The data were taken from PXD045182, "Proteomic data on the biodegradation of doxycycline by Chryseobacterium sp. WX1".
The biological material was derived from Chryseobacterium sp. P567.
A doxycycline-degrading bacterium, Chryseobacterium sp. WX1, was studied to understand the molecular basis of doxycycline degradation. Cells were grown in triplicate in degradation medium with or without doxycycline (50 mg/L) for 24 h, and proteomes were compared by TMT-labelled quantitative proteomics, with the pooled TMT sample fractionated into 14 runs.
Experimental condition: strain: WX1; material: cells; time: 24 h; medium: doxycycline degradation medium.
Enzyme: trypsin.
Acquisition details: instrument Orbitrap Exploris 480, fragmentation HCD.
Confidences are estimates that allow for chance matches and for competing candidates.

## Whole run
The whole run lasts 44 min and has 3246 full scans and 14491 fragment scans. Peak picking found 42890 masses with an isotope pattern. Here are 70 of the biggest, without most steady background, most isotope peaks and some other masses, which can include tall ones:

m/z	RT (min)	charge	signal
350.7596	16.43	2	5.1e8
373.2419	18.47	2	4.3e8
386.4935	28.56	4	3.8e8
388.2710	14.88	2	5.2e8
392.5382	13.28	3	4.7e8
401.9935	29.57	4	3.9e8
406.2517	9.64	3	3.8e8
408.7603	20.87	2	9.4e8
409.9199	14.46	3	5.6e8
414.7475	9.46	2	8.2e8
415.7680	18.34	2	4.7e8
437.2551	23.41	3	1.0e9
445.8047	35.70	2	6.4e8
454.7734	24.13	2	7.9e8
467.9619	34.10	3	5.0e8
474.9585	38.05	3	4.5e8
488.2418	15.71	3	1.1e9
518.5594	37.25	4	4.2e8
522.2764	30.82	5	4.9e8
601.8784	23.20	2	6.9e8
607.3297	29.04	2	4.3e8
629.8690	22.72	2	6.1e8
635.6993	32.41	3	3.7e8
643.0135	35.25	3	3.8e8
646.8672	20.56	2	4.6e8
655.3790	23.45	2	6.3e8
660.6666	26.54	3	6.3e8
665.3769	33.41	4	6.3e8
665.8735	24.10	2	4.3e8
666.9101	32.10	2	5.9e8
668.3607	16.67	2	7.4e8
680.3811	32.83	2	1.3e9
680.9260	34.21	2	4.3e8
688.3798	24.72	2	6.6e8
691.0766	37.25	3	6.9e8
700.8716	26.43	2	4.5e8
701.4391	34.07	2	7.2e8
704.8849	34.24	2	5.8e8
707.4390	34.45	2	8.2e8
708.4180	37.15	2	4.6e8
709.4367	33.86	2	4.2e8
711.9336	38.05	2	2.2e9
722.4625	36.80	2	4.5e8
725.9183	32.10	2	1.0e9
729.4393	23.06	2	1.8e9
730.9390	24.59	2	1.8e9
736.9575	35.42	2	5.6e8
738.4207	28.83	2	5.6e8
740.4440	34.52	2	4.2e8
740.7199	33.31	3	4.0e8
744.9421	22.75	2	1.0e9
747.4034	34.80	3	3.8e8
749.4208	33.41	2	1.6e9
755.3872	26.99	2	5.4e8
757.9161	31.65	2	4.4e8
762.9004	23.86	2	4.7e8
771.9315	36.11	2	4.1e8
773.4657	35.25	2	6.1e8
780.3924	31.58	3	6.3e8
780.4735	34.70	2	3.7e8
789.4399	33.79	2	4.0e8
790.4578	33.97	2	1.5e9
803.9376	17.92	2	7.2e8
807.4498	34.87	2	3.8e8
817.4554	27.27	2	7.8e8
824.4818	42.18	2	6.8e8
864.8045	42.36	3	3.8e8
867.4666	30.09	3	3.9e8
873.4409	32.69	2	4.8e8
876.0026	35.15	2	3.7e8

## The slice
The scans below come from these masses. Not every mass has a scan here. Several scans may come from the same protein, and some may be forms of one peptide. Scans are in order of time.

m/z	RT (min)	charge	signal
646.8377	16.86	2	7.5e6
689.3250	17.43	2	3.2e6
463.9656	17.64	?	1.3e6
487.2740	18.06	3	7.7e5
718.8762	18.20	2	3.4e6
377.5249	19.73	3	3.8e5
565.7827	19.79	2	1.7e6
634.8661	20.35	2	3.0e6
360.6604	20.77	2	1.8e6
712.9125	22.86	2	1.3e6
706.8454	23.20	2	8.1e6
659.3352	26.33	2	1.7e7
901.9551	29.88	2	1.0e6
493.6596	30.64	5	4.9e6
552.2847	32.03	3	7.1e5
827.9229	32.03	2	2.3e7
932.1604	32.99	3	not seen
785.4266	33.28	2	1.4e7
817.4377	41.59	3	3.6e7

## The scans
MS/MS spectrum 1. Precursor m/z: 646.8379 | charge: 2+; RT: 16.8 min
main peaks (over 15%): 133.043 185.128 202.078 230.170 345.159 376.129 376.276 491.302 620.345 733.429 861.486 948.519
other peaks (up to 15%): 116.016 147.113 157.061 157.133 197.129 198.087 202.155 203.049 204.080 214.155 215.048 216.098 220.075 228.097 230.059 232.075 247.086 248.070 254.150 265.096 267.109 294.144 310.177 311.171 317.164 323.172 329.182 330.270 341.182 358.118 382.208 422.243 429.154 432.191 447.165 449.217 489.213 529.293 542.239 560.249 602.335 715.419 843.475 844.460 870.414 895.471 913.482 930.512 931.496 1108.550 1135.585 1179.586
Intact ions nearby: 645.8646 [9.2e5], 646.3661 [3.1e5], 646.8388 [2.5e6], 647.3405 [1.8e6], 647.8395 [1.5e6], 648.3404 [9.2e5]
Rank 1: LAC[+57.0215]SQIEDK[+229.1629]
Estimated confidence: almost certain, 99%
Fragment assignments:
y1: 376.276
y2: 491.302
y3: 620.345
y4: 733.429
y5: 861.486
y6: 948.519
y7: 1108.550
y8: 1179.586
b2: 185.128
b3: 345.159
b4: 432.191
b5: 560.249
y3-H2O: 602.335
y4-H2O: 715.419
y5-H2O: 843.475
y5-NH3: 844.460
y5-H2O^2: 422.243
y6-H2O: 930.512
y6-NH3: 931.496
b5-H2O: 542.239
a2: 157.133
a3: 317.164
internal SQ-H2O: 198.087
internal AC[+57.0215]-CO: 204.080
internal SQ: 216.098
internal C[+57.0215]S-CO: 220.075
internal C[+57.0215]S-H2O: 230.059
internal AC[+57.0215]: 232.075
internal C[+57.0215]S: 248.070
internal SQI-H2O: 311.171
internal SQI: 329.182
internal C[+57.0215]SQ-H2O: 358.118
internal C[+57.0215]SQ: 376.129
internal AC[+57.0215]SQ: 447.165
internal C[+57.0215]SQI: 489.213
imm(C(cam)): 133.043
whole tag: 230.170

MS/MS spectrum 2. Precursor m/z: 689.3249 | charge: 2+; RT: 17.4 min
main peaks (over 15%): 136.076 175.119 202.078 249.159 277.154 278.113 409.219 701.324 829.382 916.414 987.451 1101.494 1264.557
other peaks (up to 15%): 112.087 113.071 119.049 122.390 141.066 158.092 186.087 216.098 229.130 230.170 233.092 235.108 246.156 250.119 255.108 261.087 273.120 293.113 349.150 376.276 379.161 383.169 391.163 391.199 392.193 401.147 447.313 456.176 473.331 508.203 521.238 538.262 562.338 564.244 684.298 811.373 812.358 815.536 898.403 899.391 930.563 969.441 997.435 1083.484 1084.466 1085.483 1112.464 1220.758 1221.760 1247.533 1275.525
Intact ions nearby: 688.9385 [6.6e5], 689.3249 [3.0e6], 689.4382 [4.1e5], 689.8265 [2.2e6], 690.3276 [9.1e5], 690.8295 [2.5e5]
Rank 1: IYNASQYEYAR
Estimated confidence: almost certain, 99%
Fragment assignments:
y1: 175.119
y2: 246.156
y3: 409.219
y4: 538.262
y5: 701.324
y6: 829.382
y7: 916.414
y8: 987.451
y9: 1101.494
y10: 1264.557
b2: 277.154
b3: 391.199
y1-NH3: 158.092
y2-NH3: 229.130
y3-NH3: 392.193
y4-NH3: 521.238
y5-NH3: 684.298
y6-H2O: 811.373
y6-NH3: 812.358
y7-H2O: 898.403
y7-NH3: 899.391
y9-H2O: 1083.484
y9-NH3: 1084.466
y10-NH3: 1247.533
a2: 249.159
internal NA: 186.087
internal SQ: 216.098
internal YA: 235.108
internal YN-CO: 250.119
internal NAS-H2O: 255.108
internal NAS: 273.120
internal YN: 278.113
internal YE: 293.113
internal YNA: 349.150
internal SQY: 379.161
internal YEY: 456.176
internal SQYE: 508.203
imm(R-NH3): 112.087
imm(Y): 136.076

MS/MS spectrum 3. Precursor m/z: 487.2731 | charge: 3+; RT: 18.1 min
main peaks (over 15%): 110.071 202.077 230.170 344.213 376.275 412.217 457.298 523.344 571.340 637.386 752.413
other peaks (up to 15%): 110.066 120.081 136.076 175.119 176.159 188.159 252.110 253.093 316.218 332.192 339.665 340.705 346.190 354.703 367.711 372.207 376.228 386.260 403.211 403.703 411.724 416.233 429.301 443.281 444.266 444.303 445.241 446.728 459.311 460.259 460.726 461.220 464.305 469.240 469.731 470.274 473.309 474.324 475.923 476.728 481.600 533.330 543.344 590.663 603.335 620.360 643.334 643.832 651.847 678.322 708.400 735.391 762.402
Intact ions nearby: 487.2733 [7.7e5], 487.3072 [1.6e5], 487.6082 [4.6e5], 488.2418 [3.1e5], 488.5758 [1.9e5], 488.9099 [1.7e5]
Rank 1: [+229.1629]-NINHDNFK[+229.1629]
Estimated confidence: almost certain, 99%
Fragment assignments:
y1: 376.275
y2: 523.344
y3: 637.386
y4: 752.413
y5^2: 445.241
b1: 344.213
b2: 457.298
b3: 571.340
b4: 708.400
b4^2: 354.703
b5^2: 412.217
b6^2: 469.240
y3-NH3: 620.360
y4-NH3: 735.391
b4-NH3^2: 346.190
b5-H2O^2: 403.211
b5-NH3^2: 403.703
b6-NH3^2: 460.726
a1: 316.218
a2: 429.301
a3: 543.344
prec-NH3^3: 481.600
internal NH: 252.110
internal HD: 253.093
imm(H): 110.071
imm(F): 120.081
whole tag: 230.170

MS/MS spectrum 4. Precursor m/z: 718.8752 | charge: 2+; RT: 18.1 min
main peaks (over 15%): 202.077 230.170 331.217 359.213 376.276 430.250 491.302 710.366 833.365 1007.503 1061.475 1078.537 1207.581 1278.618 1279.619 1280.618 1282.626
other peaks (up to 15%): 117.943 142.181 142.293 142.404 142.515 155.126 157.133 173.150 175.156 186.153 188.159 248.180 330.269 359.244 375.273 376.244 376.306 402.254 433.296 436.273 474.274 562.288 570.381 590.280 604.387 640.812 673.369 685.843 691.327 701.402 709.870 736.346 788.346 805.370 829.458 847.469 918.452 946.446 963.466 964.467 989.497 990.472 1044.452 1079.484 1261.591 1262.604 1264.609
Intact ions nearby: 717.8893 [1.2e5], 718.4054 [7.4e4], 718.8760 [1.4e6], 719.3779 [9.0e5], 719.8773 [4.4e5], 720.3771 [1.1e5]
Rank 1: [+229.1629]-EAC[+57.0215]ENLDK[+229.1629]
Estimated confidence: highly likely, 90%
Fragment assignments:
y1: 376.276
y2: 491.302
y3: 604.387
y5: 847.469
y6: 1007.503
y7: 1078.537
b1: 359.213
b2: 430.250
b3: 590.280
b5: 833.365
b6: 946.446
b7: 1061.475
y2-NH3: 474.274
y4-NH3: 701.402
y5-H2O: 829.458
y6-H2O: 989.497
y6-NH3: 990.472
b7-NH3: 1044.452
a1: 331.217
a2: 402.254
a3: 562.288
a5: 805.370
a6: 918.452
prec-H2O^2: 709.870
prec-NH3^2: 710.366
whole tag: 230.170

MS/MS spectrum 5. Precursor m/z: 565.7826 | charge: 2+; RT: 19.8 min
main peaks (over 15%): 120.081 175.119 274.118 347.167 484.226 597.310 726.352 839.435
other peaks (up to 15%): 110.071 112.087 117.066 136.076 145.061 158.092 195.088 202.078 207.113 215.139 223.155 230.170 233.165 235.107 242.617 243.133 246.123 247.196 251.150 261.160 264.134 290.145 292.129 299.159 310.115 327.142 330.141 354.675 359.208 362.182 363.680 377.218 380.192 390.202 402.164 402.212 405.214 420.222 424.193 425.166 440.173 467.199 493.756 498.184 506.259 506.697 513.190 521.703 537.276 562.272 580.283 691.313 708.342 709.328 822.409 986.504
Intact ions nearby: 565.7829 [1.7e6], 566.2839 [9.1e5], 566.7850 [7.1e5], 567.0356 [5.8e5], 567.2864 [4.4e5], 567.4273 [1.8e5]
Rank 1: GSFLELHGDR
Estimated confidence: almost certain, 99%
Fragment assignments:
y1: 175.119
y2: 290.145
y3: 347.167
y4: 484.226
y5: 597.310
y5^2: 299.159
y6: 726.352
y6^2: 363.680
y7: 839.435
y7^2: 420.222
y8: 986.504
y8^2: 493.756
y9^2: 537.276
b2: 145.061
b3: 292.129
b4: 405.214
y1-NH3: 158.092
y3-NH3: 330.141
y4-NH3: 467.199
y5-NH3: 580.283
y6-H2O: 708.342
y6-NH3: 709.328
y6-H2O^2: 354.675
y7-NH3: 822.409
b3-H2O: 274.118
a2: 117.066
a3: 264.134
a4: 377.218
internal HG: 195.088
internal SF-CO: 207.113
internal LE-CO: 215.139
internal LH-CO: 223.155
internal FL-CO: 233.165
internal SF: 235.107
internal LE: 243.133
internal LH: 251.150
internal FL: 261.160
internal HGD: 310.115
internal ELH-H2O: 362.182
internal ELH: 380.192
internal FLE: 390.202
imm(H): 110.071
imm(R-NH3): 112.087
imm(F): 120.081

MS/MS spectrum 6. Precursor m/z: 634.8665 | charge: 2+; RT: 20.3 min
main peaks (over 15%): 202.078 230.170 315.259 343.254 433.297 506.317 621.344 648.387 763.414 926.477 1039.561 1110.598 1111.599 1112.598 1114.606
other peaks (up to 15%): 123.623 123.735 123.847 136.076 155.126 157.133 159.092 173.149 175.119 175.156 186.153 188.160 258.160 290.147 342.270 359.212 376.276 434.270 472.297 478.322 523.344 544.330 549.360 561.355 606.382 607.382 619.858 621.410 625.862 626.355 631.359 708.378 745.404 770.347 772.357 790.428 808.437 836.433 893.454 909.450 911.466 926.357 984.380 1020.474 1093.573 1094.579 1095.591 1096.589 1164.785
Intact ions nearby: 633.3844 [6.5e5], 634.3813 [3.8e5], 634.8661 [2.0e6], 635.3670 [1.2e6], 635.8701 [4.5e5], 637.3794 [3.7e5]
Rank 1: [+229.1629]-IYDSQGK[+229.1629]
Estimated confidence: highly likely, 95%
Fragment assignments:
y1: 376.276
y2: 433.297
y3: 561.355
y4: 648.387
y5: 763.414
y6: 926.477
b1: 343.254
b2: 506.317
b3: 621.344
b4: 708.378
b5: 836.433
b6: 893.454
y3-NH3: 544.330
y4-NH3: 631.359
y5-H2O: 745.404
y6-NH3: 909.450
a1: 315.259
a2: 478.322
a5: 808.437
prec-H2O^2: 625.862
prec-NH3^2: 626.355
imm(Y): 136.076
whole tag: 230.170

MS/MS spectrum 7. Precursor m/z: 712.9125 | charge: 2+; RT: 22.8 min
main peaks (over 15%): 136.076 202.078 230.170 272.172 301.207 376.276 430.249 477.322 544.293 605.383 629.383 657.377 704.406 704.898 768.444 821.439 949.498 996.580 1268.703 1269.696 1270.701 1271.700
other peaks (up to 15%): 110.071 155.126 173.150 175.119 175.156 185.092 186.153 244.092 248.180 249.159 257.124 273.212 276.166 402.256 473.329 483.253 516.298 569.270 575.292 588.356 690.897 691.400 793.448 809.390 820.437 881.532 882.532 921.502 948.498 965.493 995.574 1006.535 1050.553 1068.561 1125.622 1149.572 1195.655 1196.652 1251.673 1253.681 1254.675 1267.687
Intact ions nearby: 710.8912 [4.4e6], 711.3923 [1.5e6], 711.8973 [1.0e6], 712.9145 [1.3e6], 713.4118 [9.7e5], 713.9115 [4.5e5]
Rank 1: [+229.1629]-AENLYQTK[+229.1629]
Estimated confidence: almost certain, 99%
Fragment assignments:
y1: 376.276
y2: 477.322
y3: 605.383
y4: 768.444
y5: 881.532
y6: 995.574
b1: 301.207
b2: 430.249
b3: 544.293
b4: 657.377
b5: 820.437
b6: 948.498
y3-NH3: 588.356
a1: 273.212
a2: 402.256
a3: 516.298
a4: 629.383
imm(Y): 136.076
whole tag: 230.170

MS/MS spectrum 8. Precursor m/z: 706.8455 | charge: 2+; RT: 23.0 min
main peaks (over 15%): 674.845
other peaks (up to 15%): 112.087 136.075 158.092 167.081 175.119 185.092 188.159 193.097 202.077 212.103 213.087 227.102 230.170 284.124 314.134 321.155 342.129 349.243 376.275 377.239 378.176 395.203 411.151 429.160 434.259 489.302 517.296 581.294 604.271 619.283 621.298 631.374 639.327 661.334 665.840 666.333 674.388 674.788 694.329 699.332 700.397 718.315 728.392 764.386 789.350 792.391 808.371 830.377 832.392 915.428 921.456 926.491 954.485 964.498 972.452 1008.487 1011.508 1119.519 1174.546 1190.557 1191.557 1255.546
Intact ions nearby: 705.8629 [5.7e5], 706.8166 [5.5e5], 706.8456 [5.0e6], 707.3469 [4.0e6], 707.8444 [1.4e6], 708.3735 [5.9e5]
Rank 1: [+229.1629]-FGM[+15.9949]PNPEGYR
Estimated confidence: almost certain, 99%
Fragment assignments:
y1: 175.119
y3: 395.203
y5: 621.298
y7: 832.392
b1: 377.239
b2: 434.259
b3: 581.294
b5: 792.391
y1-NH3: 158.092
y2-NH3: 321.155
y3-NH3: 378.176
y5-NH3: 604.271
y6-NH3: 718.315
y8-CH4SO: 915.428
y9-CH4SO: 972.452
b3-CH4SO: 517.296
b5-CH4SO: 728.392
b7-CH4SO: 954.485
b8-CH4SO: 1011.508
a1: 349.243
prec-CH4SO^2: 674.845
internal PEG: 284.124
imm(R-NH3): 112.087
imm(Y): 136.075
whole tag: 230.170

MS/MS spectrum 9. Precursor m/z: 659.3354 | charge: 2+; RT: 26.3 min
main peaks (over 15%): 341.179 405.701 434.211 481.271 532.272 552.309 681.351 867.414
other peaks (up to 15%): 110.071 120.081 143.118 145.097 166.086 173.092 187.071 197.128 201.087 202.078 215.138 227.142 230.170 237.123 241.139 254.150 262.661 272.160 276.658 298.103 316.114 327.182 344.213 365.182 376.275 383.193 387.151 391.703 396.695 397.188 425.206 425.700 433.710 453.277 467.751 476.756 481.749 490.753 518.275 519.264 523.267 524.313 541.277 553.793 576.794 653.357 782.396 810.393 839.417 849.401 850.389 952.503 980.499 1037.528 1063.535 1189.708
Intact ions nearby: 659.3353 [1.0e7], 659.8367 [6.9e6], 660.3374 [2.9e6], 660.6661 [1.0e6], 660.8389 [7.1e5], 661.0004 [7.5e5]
Rank 1: [+229.1629]-NHAEEGLTAF
Estimated confidence: almost certain, 99%
Fragment assignments:
y1: 166.086
y2: 237.123
b1: 344.213
b2: 481.271
b3: 552.309
b4: 681.351
b5: 810.393
b5^2: 405.701
b6: 867.414
b6^2: 434.211
b7: 980.499
b7^2: 490.753
b8^2: 541.277
b9^2: 576.794
b5-H2O^2: 396.695
b5-NH3^2: 397.188
b6-H2O: 849.401
b6-NH3: 850.389
b6-H2O^2: 425.206
b6-NH3^2: 425.700
b7-H2O^2: 481.749
b8-H2O: 1063.535
b8-H2O^2: 532.272
a2: 453.277
a3: 524.313
a4: 653.357
a5: 782.396
a6: 839.417
a7: 952.503
internal TA-CO: 145.097
internal TA: 173.092
internal EG: 187.071
internal LT-H2O: 197.128
internal AE: 201.087
internal LT: 215.138
internal GLT-H2O: 254.150
internal GLT: 272.160
internal EEG-H2O: 298.103
internal EEG: 316.114
internal AEEG: 387.151
imm(H): 110.071
imm(F): 120.081
whole tag: 230.170

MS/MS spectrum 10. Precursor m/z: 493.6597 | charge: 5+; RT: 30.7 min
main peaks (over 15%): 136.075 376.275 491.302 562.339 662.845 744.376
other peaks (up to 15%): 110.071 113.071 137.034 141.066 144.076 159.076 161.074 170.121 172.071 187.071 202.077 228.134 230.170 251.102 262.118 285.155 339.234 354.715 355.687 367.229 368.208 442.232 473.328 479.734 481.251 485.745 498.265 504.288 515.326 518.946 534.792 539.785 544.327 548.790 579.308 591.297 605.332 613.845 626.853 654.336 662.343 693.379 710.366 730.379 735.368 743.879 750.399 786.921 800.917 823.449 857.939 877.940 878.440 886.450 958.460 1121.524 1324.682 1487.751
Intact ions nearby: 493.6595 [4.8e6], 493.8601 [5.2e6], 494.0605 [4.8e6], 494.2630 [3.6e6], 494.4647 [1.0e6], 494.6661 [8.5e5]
Rank 1: [+229.1629]-HPDRPYTLDYINGMADK[+229.1629]
Estimated confidence: almost certain, 99%
Fragment assignments:
y1: 376.275
y2: 491.302
y3: 562.339
y4: 693.379
y5: 750.399
b1: 367.229
b3: 579.308
b4^2: 368.208
b6^2: 498.265
b7^2: 548.790
b8^2: 605.332
b9: 1324.682
b9^2: 662.845
b9^3: 442.232
b10: 1487.751
b10^2: 744.376
b11^2: 800.917
b12^2: 857.939
b13^2: 886.450
b13^3: 591.297
y3-H2O: 544.327
b7-H2O^2: 539.785
b9-NH3^2: 654.336
b13-NH3^2: 877.940
a1: 339.234
internal NG-CO: 144.076
internal AD-CO: 159.076
internal NG: 172.071
internal AD: 187.071
internal IN: 228.134
internal ING: 285.155
imm(H): 110.071
imm(Y): 136.075
whole tag: 230.170
b13-NH3^2 iso1: 878.440

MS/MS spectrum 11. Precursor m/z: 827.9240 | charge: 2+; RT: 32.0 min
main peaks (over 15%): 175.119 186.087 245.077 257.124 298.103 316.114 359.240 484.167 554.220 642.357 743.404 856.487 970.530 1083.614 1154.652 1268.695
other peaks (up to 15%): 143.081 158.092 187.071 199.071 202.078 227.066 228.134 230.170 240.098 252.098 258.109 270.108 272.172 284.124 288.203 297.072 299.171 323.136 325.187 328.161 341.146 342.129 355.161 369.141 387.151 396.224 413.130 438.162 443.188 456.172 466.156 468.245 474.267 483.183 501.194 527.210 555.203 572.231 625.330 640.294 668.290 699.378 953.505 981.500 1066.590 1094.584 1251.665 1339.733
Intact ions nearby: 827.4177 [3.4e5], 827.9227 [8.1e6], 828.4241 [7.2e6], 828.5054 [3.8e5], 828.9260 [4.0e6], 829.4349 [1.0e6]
Rank 1: EDAANALNLTPADALR
Estimated confidence: almost certain, 99%
Fragment assignments:
y1: 175.119
y2: 288.203
y3: 359.240
y4: 474.267
y6: 642.357
y7: 743.404
y8: 856.487
y9: 970.530
y10: 1083.614
y11: 1154.652
y12: 1268.695
y13: 1339.733
b2: 245.077
b3: 316.114
b4: 387.151
b5: 501.194
b6: 572.231
y1-NH3: 158.092
y6-NH3: 625.330
y9-NH3: 953.505
y10-NH3: 1066.590
y12-NH3: 1251.665
b2-H2O: 227.066
b3-H2O: 298.103
b4-H2O: 369.141
b5-H2O: 483.183
b5-NH3: 484.167
b6-H2O: 554.220
b6-NH3: 555.203
b7-NH3: 668.290
internal AA: 143.081
internal AN: 186.087
internal DA: 187.071
internal LN: 228.134
internal AAN: 257.124
internal DAA: 258.109
internal PAD: 284.124
internal NAL: 299.171
internal AANA: 328.161
internal PADA: 355.161
internal PADAL: 468.245

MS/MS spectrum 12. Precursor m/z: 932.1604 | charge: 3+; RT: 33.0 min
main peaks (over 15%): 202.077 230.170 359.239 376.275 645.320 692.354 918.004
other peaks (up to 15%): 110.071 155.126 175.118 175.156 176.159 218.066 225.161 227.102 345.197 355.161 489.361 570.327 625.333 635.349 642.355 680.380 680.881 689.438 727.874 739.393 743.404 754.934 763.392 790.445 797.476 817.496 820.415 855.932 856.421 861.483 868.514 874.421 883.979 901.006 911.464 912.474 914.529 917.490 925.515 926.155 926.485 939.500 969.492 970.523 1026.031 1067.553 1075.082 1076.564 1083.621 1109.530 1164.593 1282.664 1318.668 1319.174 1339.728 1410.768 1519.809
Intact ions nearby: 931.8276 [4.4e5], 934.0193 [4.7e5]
Rank 1: [+229.1629]-NWDHK[+229.1629]EDAANALNLTPADALR selected as M+1
Estimated confidence: almost certain, 99%
Fragment assignments:
y1: 175.118
y3: 359.239
y6: 642.355
y7: 743.404
y9: 970.523
y10: 1083.621
y13: 1339.728
y14: 1410.768
y18^2: 1075.082
b3: 645.320
b5^2: 570.327
b7^2: 692.354
b8^2: 727.874
b9^2: 763.392
b10^2: 820.415
b11^2: 855.932
b12^2: 912.474
b13^2: 969.492
b14^2: 1026.031
b15^2: 1076.564
y6-NH3: 625.333
b15-H2O^2: 1067.553
prec-NH3^3: 926.155
internal PADA: 355.161
internal DHK[+229.1629]E: 739.393
imm(H): 110.071
whole tag: 230.170
prec-NH3^3 iso1: 926.485

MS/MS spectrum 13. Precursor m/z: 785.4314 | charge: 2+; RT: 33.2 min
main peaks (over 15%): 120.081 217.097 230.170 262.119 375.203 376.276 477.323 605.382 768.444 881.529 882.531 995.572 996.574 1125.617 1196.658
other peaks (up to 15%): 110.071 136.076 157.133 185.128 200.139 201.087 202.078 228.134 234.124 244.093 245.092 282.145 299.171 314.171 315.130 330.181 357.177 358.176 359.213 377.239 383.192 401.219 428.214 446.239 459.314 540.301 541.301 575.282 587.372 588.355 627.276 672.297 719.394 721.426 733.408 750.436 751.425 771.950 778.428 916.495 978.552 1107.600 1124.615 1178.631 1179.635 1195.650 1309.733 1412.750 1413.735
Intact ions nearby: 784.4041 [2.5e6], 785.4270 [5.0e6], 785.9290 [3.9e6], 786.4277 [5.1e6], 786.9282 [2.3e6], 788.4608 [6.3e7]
Compared with scan 7, the neutral mass is about 145.04 Da heavier. The peaks in common include scan 7's y1, y2, y3, y4, y5 and y6. Shifted by that mass: that scan's b1 to 446.239 (b4 here), b2 to 575.282 (b5 here).
Rank 1: FNLAENLYQTK[+229.1629]
Estimated confidence: highly likely, 90%
Fragment assignments:
y1: 376.276
y2: 477.323
y3: 605.382
y4: 768.444
y5: 881.529
y6: 995.572
y7: 1124.615
y8: 1195.650
b2: 262.119
b3: 375.203
b4: 446.239
b5: 575.282
y2-H2O: 459.314
y3-H2O: 587.372
y3-NH3: 588.355
y4-H2O: 750.436
y4-NH3: 751.425
y6-NH3: 978.552
y8-NH3: 1178.631
b2-NH3: 245.092
b3-NH3: 358.176
b6-NH3: 672.297
a2: 234.124
internal LA-CO: 157.133
internal LA: 185.128
internal NL-CO: 200.139
internal AE: 201.087
internal NL: 228.134
internal EN: 244.093
internal NLA: 299.171
internal LAE: 314.171
internal AEN: 315.130
internal ENL: 357.177
internal NLAE: 428.214
imm(F): 120.081
imm(Y): 136.076
whole tag: 230.170
y5 iso1: 882.531
y8-NH3 iso1: 1179.635

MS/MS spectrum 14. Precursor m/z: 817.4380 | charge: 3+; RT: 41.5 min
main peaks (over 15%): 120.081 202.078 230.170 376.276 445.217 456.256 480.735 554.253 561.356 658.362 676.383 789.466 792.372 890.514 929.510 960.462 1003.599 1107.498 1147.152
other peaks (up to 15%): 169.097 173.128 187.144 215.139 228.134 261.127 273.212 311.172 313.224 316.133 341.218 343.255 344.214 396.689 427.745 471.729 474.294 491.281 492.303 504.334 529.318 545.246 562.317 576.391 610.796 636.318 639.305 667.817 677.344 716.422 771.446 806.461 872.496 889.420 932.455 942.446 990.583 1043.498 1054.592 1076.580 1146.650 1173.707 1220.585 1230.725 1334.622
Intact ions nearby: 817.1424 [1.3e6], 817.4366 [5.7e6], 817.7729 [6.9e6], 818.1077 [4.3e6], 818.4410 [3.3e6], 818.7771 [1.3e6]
Rank 1: [+229.1629]-NFADDPAM[+15.9949]IGGLITLDGQK[+229.1629]
Estimated confidence: almost certain, 99%
Fragment assignments:
y1: 376.276
y2: 504.334
y3: 561.356
y4: 676.383
y5: 789.466
y6: 890.514
y7: 1003.599
y9: 1173.707
y10: 1230.725
b1: 344.214
b2: 491.281
b3: 562.317
b4: 677.344
b5: 792.372
b6: 889.420
b7: 960.462
b8: 1107.498
b9: 1220.585
b11: 1334.622
y6-H2O: 872.496
b7-H2O: 942.446
b8-CH4SO: 1043.498
internal PA: 169.097
internal IT-CO: 187.144
internal IT: 215.139
internal IGG: 228.134
internal M[+15.9949]I: 261.127
internal PAM[+15.9949]: 316.133
internal IGGL: 341.218
imm(F): 120.081
whole tag: 230.170

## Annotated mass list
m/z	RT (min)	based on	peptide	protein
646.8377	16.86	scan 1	LAC[+57.0215]SQIEDK[+229.1629]	accA
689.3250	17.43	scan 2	IYNASQYEYAR	Tetratricopeptide repeat protein (A0A411DH07)
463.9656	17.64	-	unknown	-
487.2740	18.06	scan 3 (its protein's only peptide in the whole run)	[+229.1629]-NINHDNFK[+229.1629]	SusC/RagA family TonB-linked outer membrane protein (A0A411DJ30) (rests on one peptide)
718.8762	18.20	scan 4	[+229.1629]-EAC[+57.0215]ENLDK[+229.1629]	Tetratricopeptide repeat protein (A0A411DM64)
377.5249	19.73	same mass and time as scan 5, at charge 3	GSFLELHGDR	accA
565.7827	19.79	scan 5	GSFLELHGDR	accA
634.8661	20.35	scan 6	[+229.1629]-IYDSQGK[+229.1629]	Tetratricopeptide repeat protein (A0A411DM64)
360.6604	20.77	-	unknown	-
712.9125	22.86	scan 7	[+229.1629]-AENLYQTK[+229.1629]	Tetratricopeptide repeat protein (A0A411DH07)
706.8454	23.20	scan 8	[+229.1629]-FGM[+15.9949]PNPEGYR	accA
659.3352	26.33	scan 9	[+229.1629]-NHAEEGLTAF	Tetratricopeptide repeat protein (A0A411DH07)
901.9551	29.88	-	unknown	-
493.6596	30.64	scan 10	[+229.1629]-HPDRPYTLDYINGMADK[+229.1629]	accA
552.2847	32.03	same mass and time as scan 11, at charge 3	EDAANALNLTPADALR	accA
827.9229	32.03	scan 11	EDAANALNLTPADALR	accA
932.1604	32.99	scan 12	[+229.1629]-NWDHK[+229.1629]EDAANALNLTPADALR selected as M+1	accA
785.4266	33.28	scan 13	FNLAENLYQTK[+229.1629]	Tetratricopeptide repeat protein (A0A411DH07)
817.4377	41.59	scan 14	[+229.1629]-NFADDPAM[+15.9949]IGGLITLDGQK[+229.1629]	accA

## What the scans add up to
- Scans 1, 5, 8, 10, 11, 12 and 14: 7 peptides of Acetyl-coenzyme A carboxylase carboxyl transferase subunit alpha (accA, A0A411DHZ3, Chryseobacterium indologenes). These scans cover residues 33-41, 64-109, 129-138 and 237-257 of its 318 residues.
- Scans 2, 7, 9 and 13: 4 peptides of Tetratricopeptide repeat protein (EU348_00025, A0A411DH07, Chryseobacterium indologenes). These scans cover residues 34-55 and 85-94 of its 987 residues.
- Scans 4 and 6: 2 peptides of Tetratricopeptide repeat protein (EU348_09610, A0A411DM64, Chryseobacterium indologenes). These scans cover residues 132-138 and 242-249 of its 270 residues.